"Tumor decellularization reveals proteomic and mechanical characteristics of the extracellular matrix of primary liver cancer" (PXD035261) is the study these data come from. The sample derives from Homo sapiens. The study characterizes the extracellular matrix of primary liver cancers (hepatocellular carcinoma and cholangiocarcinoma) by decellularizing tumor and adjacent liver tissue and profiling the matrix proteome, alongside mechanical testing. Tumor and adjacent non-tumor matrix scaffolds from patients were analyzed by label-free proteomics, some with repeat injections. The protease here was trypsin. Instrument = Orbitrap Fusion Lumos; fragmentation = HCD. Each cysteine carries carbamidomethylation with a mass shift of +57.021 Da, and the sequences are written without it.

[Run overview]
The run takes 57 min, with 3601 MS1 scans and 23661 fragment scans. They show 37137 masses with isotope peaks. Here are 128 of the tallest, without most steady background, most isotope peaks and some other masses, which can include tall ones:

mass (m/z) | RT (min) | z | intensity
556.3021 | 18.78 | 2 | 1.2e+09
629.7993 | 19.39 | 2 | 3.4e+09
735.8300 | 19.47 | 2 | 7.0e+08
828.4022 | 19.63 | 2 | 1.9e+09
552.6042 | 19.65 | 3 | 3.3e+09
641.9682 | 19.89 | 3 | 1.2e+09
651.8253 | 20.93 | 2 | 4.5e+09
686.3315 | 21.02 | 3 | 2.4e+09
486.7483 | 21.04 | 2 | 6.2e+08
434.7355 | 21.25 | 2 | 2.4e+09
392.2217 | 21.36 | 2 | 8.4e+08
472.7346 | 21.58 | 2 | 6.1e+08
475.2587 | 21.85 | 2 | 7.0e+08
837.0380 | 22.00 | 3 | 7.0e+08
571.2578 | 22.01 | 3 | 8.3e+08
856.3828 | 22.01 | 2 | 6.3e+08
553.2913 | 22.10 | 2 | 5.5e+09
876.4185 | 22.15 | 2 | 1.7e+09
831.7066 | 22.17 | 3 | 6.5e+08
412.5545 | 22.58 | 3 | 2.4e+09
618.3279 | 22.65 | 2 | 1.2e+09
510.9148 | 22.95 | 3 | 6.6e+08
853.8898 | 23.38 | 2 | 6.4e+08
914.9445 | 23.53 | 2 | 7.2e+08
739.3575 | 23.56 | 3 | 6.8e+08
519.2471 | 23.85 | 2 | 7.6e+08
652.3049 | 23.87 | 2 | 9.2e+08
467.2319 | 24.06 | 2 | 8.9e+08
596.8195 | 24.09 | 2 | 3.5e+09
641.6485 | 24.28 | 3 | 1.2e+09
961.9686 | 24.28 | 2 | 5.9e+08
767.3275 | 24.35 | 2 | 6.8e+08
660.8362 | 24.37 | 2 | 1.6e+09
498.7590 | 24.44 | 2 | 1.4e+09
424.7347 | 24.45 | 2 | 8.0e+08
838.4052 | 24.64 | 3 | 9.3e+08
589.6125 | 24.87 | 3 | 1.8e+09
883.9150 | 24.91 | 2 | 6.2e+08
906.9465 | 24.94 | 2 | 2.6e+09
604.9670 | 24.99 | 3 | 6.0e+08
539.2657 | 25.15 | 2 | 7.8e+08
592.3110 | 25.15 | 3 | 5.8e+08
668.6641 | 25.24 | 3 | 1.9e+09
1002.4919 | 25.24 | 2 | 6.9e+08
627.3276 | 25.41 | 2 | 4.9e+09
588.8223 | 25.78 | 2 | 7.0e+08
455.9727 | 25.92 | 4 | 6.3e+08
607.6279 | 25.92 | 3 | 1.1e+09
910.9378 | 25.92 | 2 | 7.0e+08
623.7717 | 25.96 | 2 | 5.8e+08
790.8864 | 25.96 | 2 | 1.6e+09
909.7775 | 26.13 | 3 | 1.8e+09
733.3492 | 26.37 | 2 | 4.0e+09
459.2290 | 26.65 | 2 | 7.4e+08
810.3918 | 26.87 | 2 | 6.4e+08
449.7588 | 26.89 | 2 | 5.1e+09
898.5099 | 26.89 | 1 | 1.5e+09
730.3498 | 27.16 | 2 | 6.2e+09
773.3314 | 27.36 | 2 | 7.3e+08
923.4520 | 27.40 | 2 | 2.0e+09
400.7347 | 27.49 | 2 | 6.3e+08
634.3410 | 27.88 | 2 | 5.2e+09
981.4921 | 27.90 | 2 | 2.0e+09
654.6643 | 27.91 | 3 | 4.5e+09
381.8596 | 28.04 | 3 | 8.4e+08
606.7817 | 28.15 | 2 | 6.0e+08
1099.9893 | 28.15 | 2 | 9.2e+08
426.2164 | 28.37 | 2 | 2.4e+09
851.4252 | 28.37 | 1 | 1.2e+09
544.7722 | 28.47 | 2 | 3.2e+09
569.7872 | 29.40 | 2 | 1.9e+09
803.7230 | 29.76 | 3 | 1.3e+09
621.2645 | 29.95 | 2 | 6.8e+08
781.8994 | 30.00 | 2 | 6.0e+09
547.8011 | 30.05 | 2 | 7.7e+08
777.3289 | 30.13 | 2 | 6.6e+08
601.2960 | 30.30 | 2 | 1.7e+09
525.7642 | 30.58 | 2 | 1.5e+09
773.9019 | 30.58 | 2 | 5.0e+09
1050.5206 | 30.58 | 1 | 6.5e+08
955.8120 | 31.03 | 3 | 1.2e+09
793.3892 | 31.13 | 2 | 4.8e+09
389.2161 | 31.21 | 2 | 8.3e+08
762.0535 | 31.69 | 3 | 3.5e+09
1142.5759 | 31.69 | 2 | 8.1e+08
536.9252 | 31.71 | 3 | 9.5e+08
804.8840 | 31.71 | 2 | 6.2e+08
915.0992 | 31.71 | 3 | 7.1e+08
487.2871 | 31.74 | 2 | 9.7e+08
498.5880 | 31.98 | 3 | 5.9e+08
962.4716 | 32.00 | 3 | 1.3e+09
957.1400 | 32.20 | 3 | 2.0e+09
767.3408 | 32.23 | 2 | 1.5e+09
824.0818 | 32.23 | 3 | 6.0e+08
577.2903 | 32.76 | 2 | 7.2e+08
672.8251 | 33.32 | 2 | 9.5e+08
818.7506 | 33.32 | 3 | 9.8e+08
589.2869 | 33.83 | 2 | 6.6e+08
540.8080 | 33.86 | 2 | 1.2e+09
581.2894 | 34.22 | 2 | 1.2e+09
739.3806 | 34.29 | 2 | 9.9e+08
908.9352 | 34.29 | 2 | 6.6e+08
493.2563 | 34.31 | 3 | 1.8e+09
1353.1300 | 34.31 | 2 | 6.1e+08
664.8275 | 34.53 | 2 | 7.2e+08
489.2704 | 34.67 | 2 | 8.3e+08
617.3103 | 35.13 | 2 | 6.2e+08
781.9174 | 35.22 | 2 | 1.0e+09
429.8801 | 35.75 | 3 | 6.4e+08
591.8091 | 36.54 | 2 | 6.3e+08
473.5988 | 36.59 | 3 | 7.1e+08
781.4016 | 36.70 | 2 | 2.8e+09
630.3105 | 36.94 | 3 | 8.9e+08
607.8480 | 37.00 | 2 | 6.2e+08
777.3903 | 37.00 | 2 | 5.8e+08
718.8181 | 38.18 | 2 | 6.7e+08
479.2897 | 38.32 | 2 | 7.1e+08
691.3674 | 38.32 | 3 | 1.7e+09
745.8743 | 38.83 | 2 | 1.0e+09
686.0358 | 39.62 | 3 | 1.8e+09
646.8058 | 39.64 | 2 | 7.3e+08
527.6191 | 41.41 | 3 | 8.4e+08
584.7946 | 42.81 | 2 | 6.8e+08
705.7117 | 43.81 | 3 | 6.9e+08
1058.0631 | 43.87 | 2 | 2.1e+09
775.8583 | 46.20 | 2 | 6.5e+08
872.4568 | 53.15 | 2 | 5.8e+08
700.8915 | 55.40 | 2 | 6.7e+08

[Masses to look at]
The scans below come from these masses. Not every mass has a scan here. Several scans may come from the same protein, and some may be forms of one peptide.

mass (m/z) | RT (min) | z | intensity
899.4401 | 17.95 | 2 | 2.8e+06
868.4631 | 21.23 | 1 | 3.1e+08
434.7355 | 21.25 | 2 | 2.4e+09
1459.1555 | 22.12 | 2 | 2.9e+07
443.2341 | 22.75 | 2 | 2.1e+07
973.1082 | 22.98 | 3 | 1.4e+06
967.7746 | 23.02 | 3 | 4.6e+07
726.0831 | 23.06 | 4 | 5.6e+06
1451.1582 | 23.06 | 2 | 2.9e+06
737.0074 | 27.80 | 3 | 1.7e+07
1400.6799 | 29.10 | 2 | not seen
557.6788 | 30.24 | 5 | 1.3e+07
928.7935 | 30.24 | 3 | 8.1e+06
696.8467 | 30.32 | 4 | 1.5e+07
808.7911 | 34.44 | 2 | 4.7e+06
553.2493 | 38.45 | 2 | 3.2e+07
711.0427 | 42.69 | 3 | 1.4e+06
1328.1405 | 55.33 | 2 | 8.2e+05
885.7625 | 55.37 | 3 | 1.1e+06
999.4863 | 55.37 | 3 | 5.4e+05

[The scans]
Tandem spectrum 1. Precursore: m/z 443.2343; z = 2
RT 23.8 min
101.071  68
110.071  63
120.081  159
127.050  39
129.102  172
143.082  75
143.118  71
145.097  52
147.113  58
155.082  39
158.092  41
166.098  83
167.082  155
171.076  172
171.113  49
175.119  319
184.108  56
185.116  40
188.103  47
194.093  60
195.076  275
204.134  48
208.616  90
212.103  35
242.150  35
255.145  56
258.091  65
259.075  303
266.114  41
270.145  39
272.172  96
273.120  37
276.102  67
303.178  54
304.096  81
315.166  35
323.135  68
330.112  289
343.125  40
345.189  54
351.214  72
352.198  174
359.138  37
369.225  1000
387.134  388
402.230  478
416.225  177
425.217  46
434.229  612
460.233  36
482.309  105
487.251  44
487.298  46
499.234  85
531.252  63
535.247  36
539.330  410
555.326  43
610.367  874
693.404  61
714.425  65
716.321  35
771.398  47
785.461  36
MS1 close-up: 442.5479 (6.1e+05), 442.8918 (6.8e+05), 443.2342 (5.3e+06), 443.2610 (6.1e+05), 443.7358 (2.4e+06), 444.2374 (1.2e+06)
Ion assignments:
- 175.119: y1 +R
- 272.172: y2 +P
- 369.225: y3 +P
- 482.309: y4 +L
- 539.330: y5 +G
- 610.367: y6 +A
- 276.102: b2 +QM[Oxidation]
- 158.092: y1-17
- 255.145: y2-17
- 351.214: y3-18
- 352.198: y3-17
- 693.404: y7-64
- 212.103: b2-64
- 258.091: b2-18
- 259.075: b2-17
- 330.112: b3-17
- 387.134: b4-17
- 499.234: b5-18
- 101.071: a1
- 434.229: precursor-18^2+
- 143.118: int(GL-28)
- 171.113: int(GL)
- 242.150: int(AGL)
Possible identities:
1) QM[Oxidation]AGLPPR (99%)
Source protein: Microfibrillar-associated protein 5 (MFAP5, Q13361)

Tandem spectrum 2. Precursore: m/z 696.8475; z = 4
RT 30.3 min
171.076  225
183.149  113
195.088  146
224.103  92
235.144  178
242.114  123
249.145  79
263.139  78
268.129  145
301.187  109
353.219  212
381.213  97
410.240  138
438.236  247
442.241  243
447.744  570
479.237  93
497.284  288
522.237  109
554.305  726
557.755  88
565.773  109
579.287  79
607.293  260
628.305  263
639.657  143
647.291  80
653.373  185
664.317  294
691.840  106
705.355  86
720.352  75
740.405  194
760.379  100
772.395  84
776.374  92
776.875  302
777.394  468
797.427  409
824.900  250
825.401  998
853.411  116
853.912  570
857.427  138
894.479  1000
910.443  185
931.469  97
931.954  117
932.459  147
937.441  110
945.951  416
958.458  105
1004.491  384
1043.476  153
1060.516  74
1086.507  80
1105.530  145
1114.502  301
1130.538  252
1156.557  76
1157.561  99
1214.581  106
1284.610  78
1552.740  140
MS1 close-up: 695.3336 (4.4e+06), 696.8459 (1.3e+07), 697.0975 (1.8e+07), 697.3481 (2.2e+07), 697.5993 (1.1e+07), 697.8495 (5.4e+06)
Ion assignments:
- 497.284: y5
- 249.145: y5^2+
- 554.305: y6 +G
- 653.373: y7 +V
- 740.405: y8 +S
- 797.427: y9 +G
- 894.479: y10 +P
- 447.744: y10^2+
- 1004.491: y22^2+
- 195.088: b2 +GH
- 479.237: b5 +NGL
- 607.293: b6 +Q
- 664.317: b7 +G
- 777.394: b8 +L
- 760.379: b16^2+
- 945.951: b20^2+
- 853.912: y19-18^2+
- 647.291: b7-17
- 937.441: b20-17^2+
- 171.076: int(P[Oxidation]G)
- 224.103: int(PGS-18)
- 242.114: int(PGS)
Possible identities:
1) GHNGLQGLP[Oxidation]GIAGHHGDQGAPGSVGPAGPR (35%)
Source protein: Collagen alpha-2(I) chain (COL1A2, P08123), if the peptide is right

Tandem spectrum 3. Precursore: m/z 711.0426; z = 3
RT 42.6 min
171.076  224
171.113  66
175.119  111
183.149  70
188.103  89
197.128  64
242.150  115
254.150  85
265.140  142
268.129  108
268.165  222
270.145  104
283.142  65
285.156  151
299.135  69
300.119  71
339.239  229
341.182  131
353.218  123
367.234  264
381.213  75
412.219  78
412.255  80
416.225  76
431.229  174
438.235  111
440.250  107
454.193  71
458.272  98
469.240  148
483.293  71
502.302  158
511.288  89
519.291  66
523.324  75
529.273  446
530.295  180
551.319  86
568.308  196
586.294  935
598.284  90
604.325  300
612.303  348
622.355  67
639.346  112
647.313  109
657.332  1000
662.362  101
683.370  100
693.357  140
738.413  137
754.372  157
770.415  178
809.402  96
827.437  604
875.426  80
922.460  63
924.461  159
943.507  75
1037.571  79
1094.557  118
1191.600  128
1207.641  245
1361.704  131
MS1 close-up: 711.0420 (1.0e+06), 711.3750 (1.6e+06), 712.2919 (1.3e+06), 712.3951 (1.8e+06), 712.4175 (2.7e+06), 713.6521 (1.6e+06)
Ion assignments:
- 175.119: y1 +R
- 416.225: y4 +P[Oxidation]GA
- 529.273: y5 +P[Oxidation]
- 265.140: y5^2+
- 586.294: y6 +G
- 657.332: y7 +A
- 770.415: y8 +I
- 827.437: y9 +G
- 1037.571: y11 +PL
- 519.291: y11^2+
- 1207.641: y13 +P[Oxidation]G
- 604.325: y13^2+
- 171.113: b2 +GL
- 341.182: b4 +P[Oxidation]G
- 440.250: b5 +V
- 511.288: b6 +A
- 568.308: b7 +G
- 639.346: b8 +A
- 738.413: b9 +V
- 1094.557: b13
- 1191.600: b14 +P
- 1361.704: b16 +LG
- 412.255: a5
- 483.293: a6
- 171.076: int(P[Oxidation]G)
- 242.150: int(GIA)
- 268.129: int(P[Oxidation]GP)
- 268.165: int(GPL)
- 270.145: int(P[Oxidation]GV)
- 285.156: int(GVAG)
- 300.119: int(GEP[Oxidation])
- 381.213: int(P[Oxidation]GPL)
- 438.235: int(P[Oxidation]GPLG)
- 469.240: int(P[Oxidation]GVAGA)
- 551.319: int(P[Oxidation]GPLGI)
Possible identities:
1) GLP[Oxidation]GVAGAVGEP[Oxidation]GPLGIAGP[Oxidation]P[Oxidation]GAR (70%)
Source protein: Collagen alpha-2(I) chain (COL1A2, P08123), if the peptide is right

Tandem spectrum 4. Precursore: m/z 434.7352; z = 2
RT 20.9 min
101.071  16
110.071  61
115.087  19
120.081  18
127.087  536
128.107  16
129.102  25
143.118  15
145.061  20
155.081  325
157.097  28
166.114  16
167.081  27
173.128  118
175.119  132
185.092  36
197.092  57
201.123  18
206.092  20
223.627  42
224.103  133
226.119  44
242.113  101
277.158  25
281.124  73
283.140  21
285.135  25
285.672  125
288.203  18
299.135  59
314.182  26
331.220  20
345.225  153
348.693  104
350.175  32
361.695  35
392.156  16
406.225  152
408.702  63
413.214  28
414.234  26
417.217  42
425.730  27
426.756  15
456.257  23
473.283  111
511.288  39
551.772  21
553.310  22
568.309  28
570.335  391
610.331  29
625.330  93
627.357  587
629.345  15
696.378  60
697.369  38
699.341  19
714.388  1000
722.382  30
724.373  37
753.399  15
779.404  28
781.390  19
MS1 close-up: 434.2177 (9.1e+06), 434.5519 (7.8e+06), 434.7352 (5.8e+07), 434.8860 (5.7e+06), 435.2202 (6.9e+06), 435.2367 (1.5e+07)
Ion assignments:
- 175.119: y1 +R
- 288.203: y2 +I
- 345.225: y3 +G
- 473.283: y4 +Q
- 570.335: y5 +P
- 285.672: y5^2+
- 627.357: y6 +G
- 314.182: y6^2+
- 714.388: y7 +S
- 406.225: y8^2+ +P
- 155.081: b2 +GP
- 242.113: b3 +S
- 299.135: b4 +G
- 456.257: y4-17
- 553.310: y5-17
- 277.158: y5-17^2+
- 610.331: y6-17
- 696.378: y7-18
- 697.369: y7-17
- 348.693: y7-18^2+
- 224.103: b3-18
- 281.124: b4-18
- 127.087: a2
- 425.730: precursor-18^2+
- 145.061: int(SG)
- 157.097: int(PS-28)
- 167.081: int(PS-18)
- 185.092: int(PS)
- 226.119: int(PQ)
- 283.140: int(GPQ)
- 101.071: Q immonium
Possible identities:
1) GPSGPQGIR (99%)
Source protein: Collagen alpha-2(I) chain (COL1A2, P08123)

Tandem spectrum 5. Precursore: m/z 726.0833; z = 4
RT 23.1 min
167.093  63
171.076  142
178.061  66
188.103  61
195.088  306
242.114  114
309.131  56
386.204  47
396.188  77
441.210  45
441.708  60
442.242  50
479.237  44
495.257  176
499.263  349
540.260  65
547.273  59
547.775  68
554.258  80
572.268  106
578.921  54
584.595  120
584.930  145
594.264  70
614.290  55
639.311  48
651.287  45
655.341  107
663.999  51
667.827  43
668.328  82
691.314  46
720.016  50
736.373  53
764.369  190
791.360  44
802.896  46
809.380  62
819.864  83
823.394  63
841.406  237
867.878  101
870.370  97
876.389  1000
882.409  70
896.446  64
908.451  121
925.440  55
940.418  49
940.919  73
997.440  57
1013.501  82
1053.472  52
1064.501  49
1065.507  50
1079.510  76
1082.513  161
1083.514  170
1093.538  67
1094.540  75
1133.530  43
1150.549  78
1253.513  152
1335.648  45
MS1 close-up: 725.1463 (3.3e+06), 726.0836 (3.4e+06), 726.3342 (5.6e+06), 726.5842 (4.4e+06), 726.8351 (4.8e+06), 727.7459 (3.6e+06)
Ion assignments:
- 442.242: y4
- 499.263: y5 +G
- 614.290: y6 +D
- 882.409: y9 +PGN
- 441.708: y9^2+
- 1053.472: y11 +GN
- 691.314: y14^2+ +GRD
- 791.360: y16^2+ +EA
- 819.864: y17^2+ +G
- 876.389: y18^2+ +P[Oxidation]
- 584.595: y18^3+
- 940.418: y20^2+ +GA
- 997.440: y21^2+ +N
- 171.076: b2 +GP[Oxidation]
- 396.188: b5 +PGA
- 495.257: b6 +V
- 639.311: b8 +GS
- 809.380: b10 +P[Oxidation]G
- 908.451: b11 +V
- 1079.510: b13 +NG
- 1150.549: b14 +A
- 867.878: y18-17^2+
- 1133.530: b14-17
- 242.114: int(GAP[Oxidation])
- 441.210: int(P[Oxidation]GVNG)
- 584.930: y18^3+ 13C
- 940.919: y20^2+ 13C
Possible identities:
1) GP[Oxidation]PGAVGSP[Oxidation]GVNGAP[Oxidation]GEAGRDGNPGNDGPP[Oxidation]GR (40%)
2) GPP[Oxidation]GAVGSP[Oxidation]GVNGAP[Oxidation]GEAGRDGNPGNDGPP[Oxidation]GR (30%)
Positional isomers that this scan does not fully resolve.
Source protein: Collagen alpha-2(I) chain (COL1A2, P08123), if the peptide is right

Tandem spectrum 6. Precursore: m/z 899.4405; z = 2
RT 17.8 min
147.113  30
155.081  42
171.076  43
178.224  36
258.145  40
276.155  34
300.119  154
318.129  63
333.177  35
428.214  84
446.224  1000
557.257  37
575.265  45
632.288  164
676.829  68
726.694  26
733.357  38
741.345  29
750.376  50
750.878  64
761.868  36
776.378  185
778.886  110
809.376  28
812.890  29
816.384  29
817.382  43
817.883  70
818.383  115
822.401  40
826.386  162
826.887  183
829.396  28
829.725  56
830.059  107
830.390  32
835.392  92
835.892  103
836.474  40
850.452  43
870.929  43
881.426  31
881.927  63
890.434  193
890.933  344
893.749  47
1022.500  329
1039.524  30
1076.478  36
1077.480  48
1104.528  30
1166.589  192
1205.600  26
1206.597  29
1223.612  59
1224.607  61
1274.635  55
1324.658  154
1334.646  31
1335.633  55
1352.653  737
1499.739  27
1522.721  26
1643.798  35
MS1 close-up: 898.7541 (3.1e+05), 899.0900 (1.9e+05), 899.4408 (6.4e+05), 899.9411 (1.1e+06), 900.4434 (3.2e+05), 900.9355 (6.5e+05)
Ion assignments: none made
Possible identities: unassigned

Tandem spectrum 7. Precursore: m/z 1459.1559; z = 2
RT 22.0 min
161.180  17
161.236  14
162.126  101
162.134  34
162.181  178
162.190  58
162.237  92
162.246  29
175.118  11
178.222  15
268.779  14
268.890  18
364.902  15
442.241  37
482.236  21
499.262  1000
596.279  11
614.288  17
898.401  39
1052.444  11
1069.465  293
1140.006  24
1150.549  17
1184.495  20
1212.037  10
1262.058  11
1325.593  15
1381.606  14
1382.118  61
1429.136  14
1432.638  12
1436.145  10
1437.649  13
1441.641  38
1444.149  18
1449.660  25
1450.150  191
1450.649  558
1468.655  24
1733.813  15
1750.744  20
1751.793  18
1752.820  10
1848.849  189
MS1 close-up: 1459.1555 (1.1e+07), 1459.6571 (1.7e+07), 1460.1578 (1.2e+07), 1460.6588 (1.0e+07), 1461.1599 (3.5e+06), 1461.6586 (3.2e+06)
Ion assignments:
- 175.118: y1 +R
- 442.241: y4 +PP[Oxidation]G
- 499.262: y5 +G
- 614.288: y6 +D
- 898.401: y9 +P[Oxidation]GN
- 1069.465: y11 +GN
- 1184.495: y12 +D
- 1468.655: y15 +AGR
- 1140.006: y24^2+
- 1212.037: y26^2+ +GS
- 1325.593: y29^2+ +GAV
- 1382.118: y30^2+ +P[Oxidation]
- 1150.549: b14
- 1449.660: b17 +P[Oxidation]GE
- 1733.813: b20 +AGR
- 1848.849: b21 +D
- 482.236: y5-17
- 596.279: y6-18
- 1052.444: y11-17
- 1750.744: y18-17
- 1432.638: b17-17
- 1450.150: precursor-18^2+
- 1450.649: precursor-17^2+
Possible identities:
1) GPP[Oxidation]GAVGSP[Oxidation]GVNGAP[Oxidation]GEAGRDGNP[Oxidation]GNDGPP[Oxidation]GR (35%)
Source protein: Collagen alpha-2(I) chain (COL1A2, P08123), if the peptide is right

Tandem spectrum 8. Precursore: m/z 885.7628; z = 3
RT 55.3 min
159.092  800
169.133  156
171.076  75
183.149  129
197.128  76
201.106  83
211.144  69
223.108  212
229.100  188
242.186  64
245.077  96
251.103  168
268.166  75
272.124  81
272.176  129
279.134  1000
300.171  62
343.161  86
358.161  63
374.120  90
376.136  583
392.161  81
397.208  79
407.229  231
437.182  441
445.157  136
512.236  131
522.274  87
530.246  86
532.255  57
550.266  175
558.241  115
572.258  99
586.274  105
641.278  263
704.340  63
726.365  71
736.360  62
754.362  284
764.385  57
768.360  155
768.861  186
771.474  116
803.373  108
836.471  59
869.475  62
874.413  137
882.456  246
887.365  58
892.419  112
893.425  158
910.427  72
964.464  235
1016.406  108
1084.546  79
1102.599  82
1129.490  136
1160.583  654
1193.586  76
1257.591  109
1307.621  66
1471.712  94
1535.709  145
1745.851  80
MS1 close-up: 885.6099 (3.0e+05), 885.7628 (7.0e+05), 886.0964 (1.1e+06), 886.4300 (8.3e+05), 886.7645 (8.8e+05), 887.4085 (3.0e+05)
Ion assignments:
- 279.134: y2 +PY
- 407.229: y3 +K
- 764.385: y6 +DEI
- 893.425: y7 +E
- 964.464: y8 +A
- 1160.583: y10 +PV
- 1307.621: y11 +M[Oxidation]
- 1535.709: y13 +PM
- 768.360: y13^2+
- 1745.851: y15 +PL
- 251.103: b2 +SY
- 437.182: b3 +W
- 550.266: b4 +L
- 910.427: b8
- 1471.712: y13-64
- 736.360: y13-64^2+
- 532.255: b4-18
- 892.419: b8-18
- 223.108: a2
- 522.274: a4
- 169.133: int(PV-28)
- 183.149: int(PL-28)
- 197.128: int(PV)
- 201.106: int(PM-28)
- 211.144: int(PL)
- 229.100: int(PM)
- 242.186: int(IK)
- 245.077: int(ED)
- 268.166: int(PVA)
- 272.176: int(WL-28)
- 300.171: int(WL)
- 358.161: int(DEI)
- 374.120: int(EDE)
- 376.136: int(PMM[Oxidation])
- 397.208: int(PVAE)
- 445.157: int(AEDE)
- 512.236: int(PVAED)
- 572.258: int(PMM[Oxidation]PV)
- 586.274: int(PLPMM[Oxidation])
- 641.278: int(PVAEDE)
- 159.092: W immonium
- 768.861: y13^2+ 13C
Possible identities:
1) SYWLSTTAPLPMM[Oxidation]PVAEDEIKPY (85%)
2) SYWLSTTAPLPM[Oxidation]MPVAEDEIKPY (5%)
Positional isomers that this scan does not fully resolve.
Source protein: Collagen alpha-2(IV) chain (COL4A2, P08572)

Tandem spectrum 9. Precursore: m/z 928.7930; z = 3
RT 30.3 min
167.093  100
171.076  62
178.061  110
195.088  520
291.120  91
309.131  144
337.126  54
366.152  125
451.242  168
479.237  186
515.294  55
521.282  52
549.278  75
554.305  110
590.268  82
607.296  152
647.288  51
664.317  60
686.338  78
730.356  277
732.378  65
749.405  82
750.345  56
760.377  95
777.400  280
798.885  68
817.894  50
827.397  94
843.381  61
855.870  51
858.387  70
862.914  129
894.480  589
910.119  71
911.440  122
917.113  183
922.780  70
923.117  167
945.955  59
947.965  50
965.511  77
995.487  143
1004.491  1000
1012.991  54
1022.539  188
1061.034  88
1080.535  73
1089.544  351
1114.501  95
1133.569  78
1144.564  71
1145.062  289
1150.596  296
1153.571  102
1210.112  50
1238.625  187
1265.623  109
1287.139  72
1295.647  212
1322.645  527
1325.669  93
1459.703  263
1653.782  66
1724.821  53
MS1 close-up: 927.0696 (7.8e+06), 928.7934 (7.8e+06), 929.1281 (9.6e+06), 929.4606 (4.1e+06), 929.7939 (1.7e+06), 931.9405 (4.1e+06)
Ion assignments:
- 554.305: y6
- 894.480: y10
- 965.511: y11 +A
- 1022.539: y12 +G
- 1150.596: y13 +Q
- 1265.623: y14 +D
- 1322.645: y15 +G
- 1459.703: y16 +H
- 730.356: y16^2+
- 798.885: y17^2+ +H
- 1653.782: y18 +G
- 827.397: y18^2+
- 1724.821: y19 +A
- 862.914: y19^2+
- 947.965: y21^2+ +GI
- 1004.491: y22^2+ +P[Oxidation]
- 1061.034: y23^2+ +L
- 1089.544: y24^2+ +G
- 1153.571: y25^2+ +Q
- 1210.112: y26^2+ +L
- 1238.625: y27^2+ +G
- 1295.647: y28^2+ +N
- 195.088: b2 +GH
- 309.131: b3 +N
- 366.152: b4 +G
- 479.237: b5 +L
- 607.296: b6 +Q
- 664.317: b7 +G
- 777.400: b8 +L
- 1325.669: b14
- 760.377: b16^2+ +HG
- 817.894: b17^2+ +D
- 945.955: b20^2+ +QGA
- 1133.569: y13-17
- 995.487: y22-18^2+
- 1080.535: y24-18^2+
- 1145.062: y25-17^2+
- 1287.139: y28-17^2+
- 291.120: b3-18
- 590.268: b6-17
- 647.288: b7-17
- 167.093: a2
- 451.242: a5
- 749.405: a8
- 923.117: precursor-17^3+
- 171.076: int(P[Oxidation]G)
- 549.278: int(P[Oxidation]GIAGH)
Possible identities:
1) GHNGLQGLP[Oxidation]GIAGHHGDQGAPGSVGPAGPR (90%)
Source protein: Collagen alpha-2(I) chain (COL1A2, P08123)

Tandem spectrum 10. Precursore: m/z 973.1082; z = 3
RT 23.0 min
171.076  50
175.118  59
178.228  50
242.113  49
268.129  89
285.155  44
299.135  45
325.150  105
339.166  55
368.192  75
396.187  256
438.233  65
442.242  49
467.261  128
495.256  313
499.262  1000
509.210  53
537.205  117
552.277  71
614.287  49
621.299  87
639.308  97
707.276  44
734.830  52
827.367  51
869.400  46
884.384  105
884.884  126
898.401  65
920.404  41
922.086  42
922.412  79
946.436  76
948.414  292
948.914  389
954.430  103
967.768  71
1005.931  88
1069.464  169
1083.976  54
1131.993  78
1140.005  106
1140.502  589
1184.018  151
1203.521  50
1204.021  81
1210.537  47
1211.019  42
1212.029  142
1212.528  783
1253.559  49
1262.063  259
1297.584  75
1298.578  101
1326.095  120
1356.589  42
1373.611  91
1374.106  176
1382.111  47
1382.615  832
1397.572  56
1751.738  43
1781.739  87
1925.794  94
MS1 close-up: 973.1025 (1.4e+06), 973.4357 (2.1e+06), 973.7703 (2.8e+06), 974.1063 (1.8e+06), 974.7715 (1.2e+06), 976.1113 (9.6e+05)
Ion assignments:
- 175.118: y1 +R
- 442.242: y4 +PP[Oxidation]G
- 499.262: y5 +G
- 614.287: y6 +D
- 898.401: y9 +P[Oxidation]GN
- 1069.464: y11 +GN
- 734.830: y15^2+
- 884.384: y18^2+ +P[Oxidation]GE
- 948.414: y20^2+ +GA
- 1140.005: y24^2+
- 1212.029: y26^2+ +GS
- 1382.111: y30^2+
- 268.129: b3 +GPP[Oxidation]
- 325.150: b4 +G
- 396.187: b5 +A
- 495.256: b6 +V
- 552.277: b7 +G
- 639.308: b8 +S
- 299.135: y6-17^2+
- 1203.521: y26-17^2+
- 1373.611: y30-17^2+
- 621.299: b8-18
- 368.192: a5
- 467.261: a6
- 242.113: int(P[Oxidation]GA)
- 285.155: int(GAVG)
- 339.166: int(PP[Oxidation]GA)
- 438.233: int(PP[Oxidation]GAV)
- 884.884: y18^2+ 13C
- 948.914: y20^2+ 13C
- 1204.021: y26-17^2+ 13C
- 1374.106: y30-17^2+ 13C
Possible identities:
1) GPP[Oxidation]GAVGSP[Oxidation]GVNGAP[Oxidation]GEAGRDGNP[Oxidation]GNDGPP[Oxidation]GR (40%)
2) GP[Oxidation]PGAVGSP[Oxidation]GVNGAP[Oxidation]GEAGRDGNP[Oxidation]GNDGPP[Oxidation]GR (30%)
Positional isomers that this scan does not fully resolve.
Source protein: Collagen alpha-2(I) chain (COL1A2, P08123), if the peptide is right

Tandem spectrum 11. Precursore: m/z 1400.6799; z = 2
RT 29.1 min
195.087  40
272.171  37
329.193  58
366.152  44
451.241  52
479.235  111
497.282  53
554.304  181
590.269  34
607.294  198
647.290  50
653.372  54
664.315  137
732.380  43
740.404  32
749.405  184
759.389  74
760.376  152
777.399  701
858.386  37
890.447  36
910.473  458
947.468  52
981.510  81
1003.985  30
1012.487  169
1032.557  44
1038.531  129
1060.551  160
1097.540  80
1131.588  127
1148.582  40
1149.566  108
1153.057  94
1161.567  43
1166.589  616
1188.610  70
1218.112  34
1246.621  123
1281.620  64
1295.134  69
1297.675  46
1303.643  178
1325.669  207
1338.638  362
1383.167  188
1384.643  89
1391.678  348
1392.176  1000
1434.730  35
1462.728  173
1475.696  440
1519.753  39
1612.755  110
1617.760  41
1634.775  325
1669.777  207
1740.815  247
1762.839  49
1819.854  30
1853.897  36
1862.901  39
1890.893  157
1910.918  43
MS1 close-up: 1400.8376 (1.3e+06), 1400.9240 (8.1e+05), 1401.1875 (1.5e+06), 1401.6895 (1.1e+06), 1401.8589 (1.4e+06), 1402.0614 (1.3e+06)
Compared with scan 9, the neutral mass is about 15.99 Da heavier. The peaks in common include that scan's b4, b5, b6, b7, b8, b14, b16^2+ and y6. Shifted by that mass: scan 9's y10 to 910.473, y11 to 981.510, y12 to 1038.531, y13 to 1166.589, y14 to 1281.620.
Ion assignments:
- 272.171: y2 +PR
- 329.193: y3 +G
- 497.282: y5 +PA
- 554.304: y6 +G
- 653.372: y7 +V
- 740.404: y8 +S
- 910.473: y10 +P[Oxidation]G
- 981.510: y11 +A
- 1038.531: y12 +G
- 1166.589: y13 +Q
- 1281.620: y14 +D
- 1338.638: y15 +G
- 1475.696: y16 +H
- 1612.755: y17 +H
- 1669.777: y18 +G
- 1740.815: y19 +A
- 1853.897: y20 +I
- 1910.918: y21 +G
- 1012.487: y22^2+ +P[Oxidation]
- 1097.540: y24^2+ +GL
- 1161.567: y25^2+ +Q
- 1218.112: y26^2+ +L
- 1246.621: y27^2+ +G
- 1303.643: y28^2+ +N
- 195.087: b2 +GH
- 366.152: b4 +NG
- 479.235: b5 +L
- 607.294: b6 +Q
- 664.315: b7 +G
- 777.399: b8 +L
- 890.447: b9 +P[Oxidation]
- 947.468: b10 +G
- 1060.551: b11 +I
- 1131.588: b12 +A
- 1188.610: b13 +G
- 1325.669: b14 +H
- 1462.728: b15 +H
- 1519.753: b16 +G
- 760.376: b16^2+
- 1634.775: b17 +D
- 1762.839: b18 +Q
- 1819.854: b19 +G
- 1890.893: b20 +A
- 1148.582: y13-18
- 1149.566: y13-17
- 1153.057: y25-17^2+
- 1295.134: y28-17^2+
- 590.269: b6-17
- 647.290: b7-17
- 759.389: b8-18
- 1617.760: b17-17
- 451.241: a5
- 749.405: a8
- 1032.557: a11
- 1297.675: a14
- 1434.730: a15
- 1862.901: a20
- 1391.678: precursor-18^2+
- 1392.176: precursor-17^2+
Possible identities:
1) GHNGLQGLP[Oxidation]GIAGHHGDQGAP[Oxidation]GSVGPAGPR (75%)
Source protein: Collagen alpha-2(I) chain (COL1A2, P08123), if the peptide is right

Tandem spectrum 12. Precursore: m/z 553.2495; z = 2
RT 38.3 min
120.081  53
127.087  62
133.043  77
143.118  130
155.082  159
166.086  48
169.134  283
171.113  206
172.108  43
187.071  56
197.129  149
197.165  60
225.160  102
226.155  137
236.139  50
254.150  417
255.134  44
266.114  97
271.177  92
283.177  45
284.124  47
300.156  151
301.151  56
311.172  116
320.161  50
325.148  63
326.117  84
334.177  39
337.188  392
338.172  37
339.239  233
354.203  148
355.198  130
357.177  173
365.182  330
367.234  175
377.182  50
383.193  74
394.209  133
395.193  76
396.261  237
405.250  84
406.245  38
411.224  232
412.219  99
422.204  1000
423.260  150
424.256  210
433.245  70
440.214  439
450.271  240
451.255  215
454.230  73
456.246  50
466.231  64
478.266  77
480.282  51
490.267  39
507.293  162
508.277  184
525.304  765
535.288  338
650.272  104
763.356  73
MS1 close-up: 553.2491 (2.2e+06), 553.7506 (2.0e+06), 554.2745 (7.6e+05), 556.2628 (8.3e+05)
Ion assignments: none made
Possible identities: unidentified

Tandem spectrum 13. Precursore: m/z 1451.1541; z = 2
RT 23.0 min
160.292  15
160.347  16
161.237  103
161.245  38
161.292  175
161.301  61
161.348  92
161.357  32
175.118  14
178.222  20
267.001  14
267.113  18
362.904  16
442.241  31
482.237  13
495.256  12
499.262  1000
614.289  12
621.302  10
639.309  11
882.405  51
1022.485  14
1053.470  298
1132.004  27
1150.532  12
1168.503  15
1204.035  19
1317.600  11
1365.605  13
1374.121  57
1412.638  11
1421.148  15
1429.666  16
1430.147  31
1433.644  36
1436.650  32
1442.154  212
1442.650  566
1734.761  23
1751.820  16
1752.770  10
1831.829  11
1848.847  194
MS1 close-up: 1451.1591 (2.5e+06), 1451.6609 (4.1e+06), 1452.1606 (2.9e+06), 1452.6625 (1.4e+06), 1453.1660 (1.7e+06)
Ion assignments:
- 175.118: y1 +R
- 442.241: y4 +PP[Oxidation]G
- 499.262: y5 +G
- 614.289: y6 +D
- 882.405: y9 +PGN
- 1053.470: y11 +GN
- 1168.503: y12 +D
- 1132.004: y24^2+
- 1204.035: y26^2+ +GS
- 1317.600: y29^2+ +GAV
- 1374.121: y30^2+ +P[Oxidation]
- 495.256: b6
- 639.309: b8 +GS
- 1022.485: b12
- 1848.847: b21
- 482.237: y5-17
- 1365.605: y30-17^2+
- 621.302: b8-18
- 1831.829: b21-17
- 1442.154: precursor-18^2+
- 1442.650: precursor-17^2+
Possible identities:
1) GPP[Oxidation]GAVGSP[Oxidation]GVNGAP[Oxidation]GEAGRDGNPGNDGPP[Oxidation]GR (35%)
Source protein: Collagen alpha-2(I) chain (COL1A2, P08123), if the peptide is right

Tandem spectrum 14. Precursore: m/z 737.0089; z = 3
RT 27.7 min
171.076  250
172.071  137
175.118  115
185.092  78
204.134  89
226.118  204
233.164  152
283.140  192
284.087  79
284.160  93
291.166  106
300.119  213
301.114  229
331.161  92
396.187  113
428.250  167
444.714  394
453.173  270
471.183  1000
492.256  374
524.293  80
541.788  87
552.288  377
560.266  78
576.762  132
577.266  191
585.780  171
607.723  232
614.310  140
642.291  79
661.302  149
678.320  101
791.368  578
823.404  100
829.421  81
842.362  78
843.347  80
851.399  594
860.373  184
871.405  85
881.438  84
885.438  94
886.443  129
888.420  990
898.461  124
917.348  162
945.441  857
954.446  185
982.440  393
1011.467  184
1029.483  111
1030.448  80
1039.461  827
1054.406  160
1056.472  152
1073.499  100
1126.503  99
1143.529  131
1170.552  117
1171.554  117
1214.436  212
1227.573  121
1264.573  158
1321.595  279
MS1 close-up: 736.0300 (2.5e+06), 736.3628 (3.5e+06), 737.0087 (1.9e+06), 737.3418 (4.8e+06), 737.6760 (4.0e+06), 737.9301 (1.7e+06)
Ion assignments:
- 175.118: y1 +R
- 492.256: y4 +P[Oxidation]GF
- 678.320: y6 +GE
- 791.368: y7 +P[Oxidation]
- 396.187: y7^2+
- 888.420: y8 +P
- 444.714: y8^2+
- 945.441: y9 +G
- 1073.499: y10 +Q
- 1170.552: y11 +P
- 585.780: y11^2+
- 1227.573: y12 +G
- 552.288: b6
- 851.399: b9 +P[Oxidation]GE
- 982.440: b10 +M
- 1039.461: b11 +G
- 1264.573: b13 +PQ
- 1321.595: b14 +G
- 661.302: b14^2+
- 1056.472: y10-17
- 577.266: y11-17^2+
- 524.293: a6
- 823.404: a9
- 954.446: a10
- 1011.467: a11
- 171.076: int(P[Oxidation]G)
- 185.092: int(AP[Oxidation])
- 226.118: int(PQ)
- 283.140: int(GPQ)
- 300.119: int(P[Oxidation]GE)
- 1171.554: y11 13C
Possible identities:
1) RGPP[Oxidation]GAP[Oxidation]GEMGPQGPP[Oxidation]GEP[Oxidation]GFR (70%)
Source protein: Collagen alpha-2(IV) chain (COL4A2, P08572), if the peptide is right

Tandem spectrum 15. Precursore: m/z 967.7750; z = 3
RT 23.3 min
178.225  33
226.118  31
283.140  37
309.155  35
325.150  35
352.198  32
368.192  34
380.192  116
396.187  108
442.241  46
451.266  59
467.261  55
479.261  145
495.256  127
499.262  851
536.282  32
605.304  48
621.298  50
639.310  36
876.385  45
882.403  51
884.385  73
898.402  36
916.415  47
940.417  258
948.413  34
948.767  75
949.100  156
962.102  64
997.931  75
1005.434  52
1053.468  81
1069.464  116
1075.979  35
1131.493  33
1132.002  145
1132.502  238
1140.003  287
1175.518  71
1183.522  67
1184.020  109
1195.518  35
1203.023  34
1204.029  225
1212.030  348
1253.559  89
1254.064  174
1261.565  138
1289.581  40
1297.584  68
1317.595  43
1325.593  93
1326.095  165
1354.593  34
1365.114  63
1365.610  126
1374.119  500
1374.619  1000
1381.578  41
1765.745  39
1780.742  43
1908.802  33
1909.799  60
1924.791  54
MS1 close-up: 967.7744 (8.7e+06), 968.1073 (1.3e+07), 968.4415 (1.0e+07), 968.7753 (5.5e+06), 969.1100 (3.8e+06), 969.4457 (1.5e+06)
Ion assignments:
- 442.241: y4
- 499.262: y5 +G
- 898.402: y9
- 1069.464: y11 +GN
- 884.385: y18^2+
- 948.413: y20^2+ +GA
- 1005.434: y21^2+ +N
- 1140.003: y24^2+ +P[Oxidation]GV
- 1183.522: y25^2+ +S
- 1212.030: y26^2+ +G
- 1261.565: y27^2+ +V
- 1325.593: y29^2+ +GA
- 1374.119: y30^2+ +P
- 916.415: y30^3+
- 948.767: y31^3+ +P
- 309.155: b4
- 380.192: b5 +A
- 479.261: b6 +V
- 536.282: b7 +G
- 1131.493: y24-17^2+
- 1203.023: y26-18^2+
- 1365.114: y30-18^2+
- 1365.610: y30-17^2+
- 605.304: b8-18
- 352.198: a5
- 451.266: a6
- 962.102: precursor-17^3+
- 226.118: int(PGA)
- 325.150: int(GPP[Oxidation]G)
- 949.100: y31^3+ 13C
- 1184.020: y25^2+ 13C
- 1326.095: y29^2+ 13C
- 1374.619: y30^2+ 13C
Possible identities:
1) GPPGAVGSP[Oxidation]GVNGAP[Oxidation]GEAGRDGNP[Oxidation]GNDGPP[Oxidation]GR (30%)
2) GPP[Oxidation]GAVGSPGVNGAP[Oxidation]GEAGRDGNP[Oxidation]GNDGPP[Oxidation]GR (5%)
Positional isomers that this scan does not fully resolve.
Source protein: Collagen alpha-2(I) chain (COL1A2, P08123), if the peptide is right

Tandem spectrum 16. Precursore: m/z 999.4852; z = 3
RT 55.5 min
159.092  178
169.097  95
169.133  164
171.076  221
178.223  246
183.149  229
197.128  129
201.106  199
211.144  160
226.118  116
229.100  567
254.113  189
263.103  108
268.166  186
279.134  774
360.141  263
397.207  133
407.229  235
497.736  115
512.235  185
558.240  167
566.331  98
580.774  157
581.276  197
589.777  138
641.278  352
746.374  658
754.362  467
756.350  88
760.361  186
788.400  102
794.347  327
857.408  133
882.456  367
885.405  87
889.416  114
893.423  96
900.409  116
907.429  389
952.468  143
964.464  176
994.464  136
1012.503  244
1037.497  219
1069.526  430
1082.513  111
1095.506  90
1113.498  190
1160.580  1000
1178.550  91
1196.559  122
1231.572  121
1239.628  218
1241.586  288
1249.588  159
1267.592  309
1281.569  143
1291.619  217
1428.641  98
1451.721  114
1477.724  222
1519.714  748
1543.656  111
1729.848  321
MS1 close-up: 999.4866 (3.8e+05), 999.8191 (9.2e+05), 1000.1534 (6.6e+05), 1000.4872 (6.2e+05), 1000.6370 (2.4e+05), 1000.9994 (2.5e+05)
Relative to scan 8, the neutral mass is about 341.17 Da heavier. The two peak together, so the shorter may have broken off the longer in the ion source. Shared peaks include that scan's y2, y3, y7, y8 and y10.
Ion assignments:
- 279.134: y2 +PY
- 407.229: y3 +K
- 893.423: y7
- 964.464: y8 +A
- 1160.580: y10 +PV
- 1291.619: y11 +M
- 1519.714: y13 +PM
- 760.361: y13^2+
- 1729.848: y15 +PL
- 794.347: b6
- 907.429: b7 +L
- 994.464: b8 +S
- 497.736: b8^2+
- 1095.506: b9 +T
- 1196.559: b10 +T
- 1267.592: b11 +A
- 1477.724: b13 +PL
- 746.374: y6-18
- 171.076: b3-17^2+
- 889.416: b7-18
- 1178.550: b10-18
- 589.777: b10-18^2+
- 1249.588: b11-18
- 169.097: int(AP)
- 169.133: int(PV-28)
- 183.149: int(PL-28)
- 197.128: int(PV)
- 201.106: int(PM-28)
- 211.144: int(PL)
- 229.100: int(PM)
- 268.166: int(PVA)
- 360.141: int(PMM)
- 397.207: int(PVAE)
- 512.235: int(PVAED)
- 641.278: int(PVAEDE)
- 159.092: W immonium
Possible identities:
1) NDKSYWLSTTAPLPMMPVAEDEIKPY (99%)
Source protein: Collagen alpha-2(IV) chain (COL4A2, P08572)

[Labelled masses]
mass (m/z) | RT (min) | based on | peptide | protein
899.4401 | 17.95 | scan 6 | unknown | -
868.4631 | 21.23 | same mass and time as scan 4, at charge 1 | GPSGPQGIR | COL1A2
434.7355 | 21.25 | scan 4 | GPSGPQGIR | COL1A2
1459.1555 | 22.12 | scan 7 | GPP[Oxidation]GAVGSP[Oxidation]GVNGAP[Oxidation]GEAGRDGNP[Oxidation]GNDGPP[Oxidation]GR (only a guess) | COL1A2, if the peptide is right
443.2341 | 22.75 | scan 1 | QM[Oxidation]AGLPPR | MFAP5
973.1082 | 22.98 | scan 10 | GPP[Oxidation]GAVGSP[Oxidation]GVNGAP[Oxidation]GEAGRDGNP[Oxidation]GNDGPP[Oxidation]GR (only a guess) | COL1A2, if the peptide is right
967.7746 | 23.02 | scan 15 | GPPGAVGSP[Oxidation]GVNGAP[Oxidation]GEAGRDGNP[Oxidation]GNDGPP[Oxidation]GR (only a guess) | COL1A2, if the peptide is right
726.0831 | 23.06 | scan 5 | GP[Oxidation]PGAVGSP[Oxidation]GVNGAP[Oxidation]GEAGRDGNPGNDGPP[Oxidation]GR (only a guess) | COL1A2, if the peptide is right
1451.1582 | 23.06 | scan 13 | GPP[Oxidation]GAVGSP[Oxidation]GVNGAP[Oxidation]GEAGRDGNPGNDGPP[Oxidation]GR (only a guess) | COL1A2, if the peptide is right
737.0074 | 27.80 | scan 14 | RGPP[Oxidation]GAP[Oxidation]GEMGPQGPP[Oxidation]GEP[Oxidation]GFR (uncertain) | COL4A2, if the peptide is right
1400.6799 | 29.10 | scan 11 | GHNGLQGLP[Oxidation]GIAGHHGDQGAP[Oxidation]GSVGPAGPR (uncertain) | COL1A2, if the peptide is right
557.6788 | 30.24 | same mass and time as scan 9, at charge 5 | GHNGLQGLP[Oxidation]GIAGHHGDQGAPGSVGPAGPR | COL1A2
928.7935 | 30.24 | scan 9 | GHNGLQGLP[Oxidation]GIAGHHGDQGAPGSVGPAGPR | COL1A2
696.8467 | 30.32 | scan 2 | GHNGLQGLP[Oxidation]GIAGHHGDQGAPGSVGPAGPR (only a guess) | COL1A2, if the peptide is right
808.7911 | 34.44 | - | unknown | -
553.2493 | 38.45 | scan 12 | unknown | -
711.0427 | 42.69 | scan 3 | GLP[Oxidation]GVAGAVGEP[Oxidation]GPLGIAGP[Oxidation]P[Oxidation]GAR (uncertain) | COL1A2, if the peptide is right
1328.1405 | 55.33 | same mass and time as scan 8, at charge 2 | SYWLSTTAPLPMM[Oxidation]PVAEDEIKPY (site uncertain) | COL4A2
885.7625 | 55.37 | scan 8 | SYWLSTTAPLPMM[Oxidation]PVAEDEIKPY (site uncertain) | COL4A2
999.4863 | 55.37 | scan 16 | NDKSYWLSTTAPLPMMPVAEDEIKPY | COL4A2

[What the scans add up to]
- Scans 4 and 9: 2 peptides of Collagen alpha-2(I) chain (COL1A2, P08123). These scans cover residues 997-1005 and 1024-1053 of its 1366 residues. Scans 2, 3, 5, 7, 10, 11, 13 and 15 may belong here too.
- Scans 8 and 16: 2 peptides of Collagen alpha-2(IV) chain (COL4A2, P08572). These scans cover residues 1561-1586 of its 1712 residues. Scan 14 may belong here too.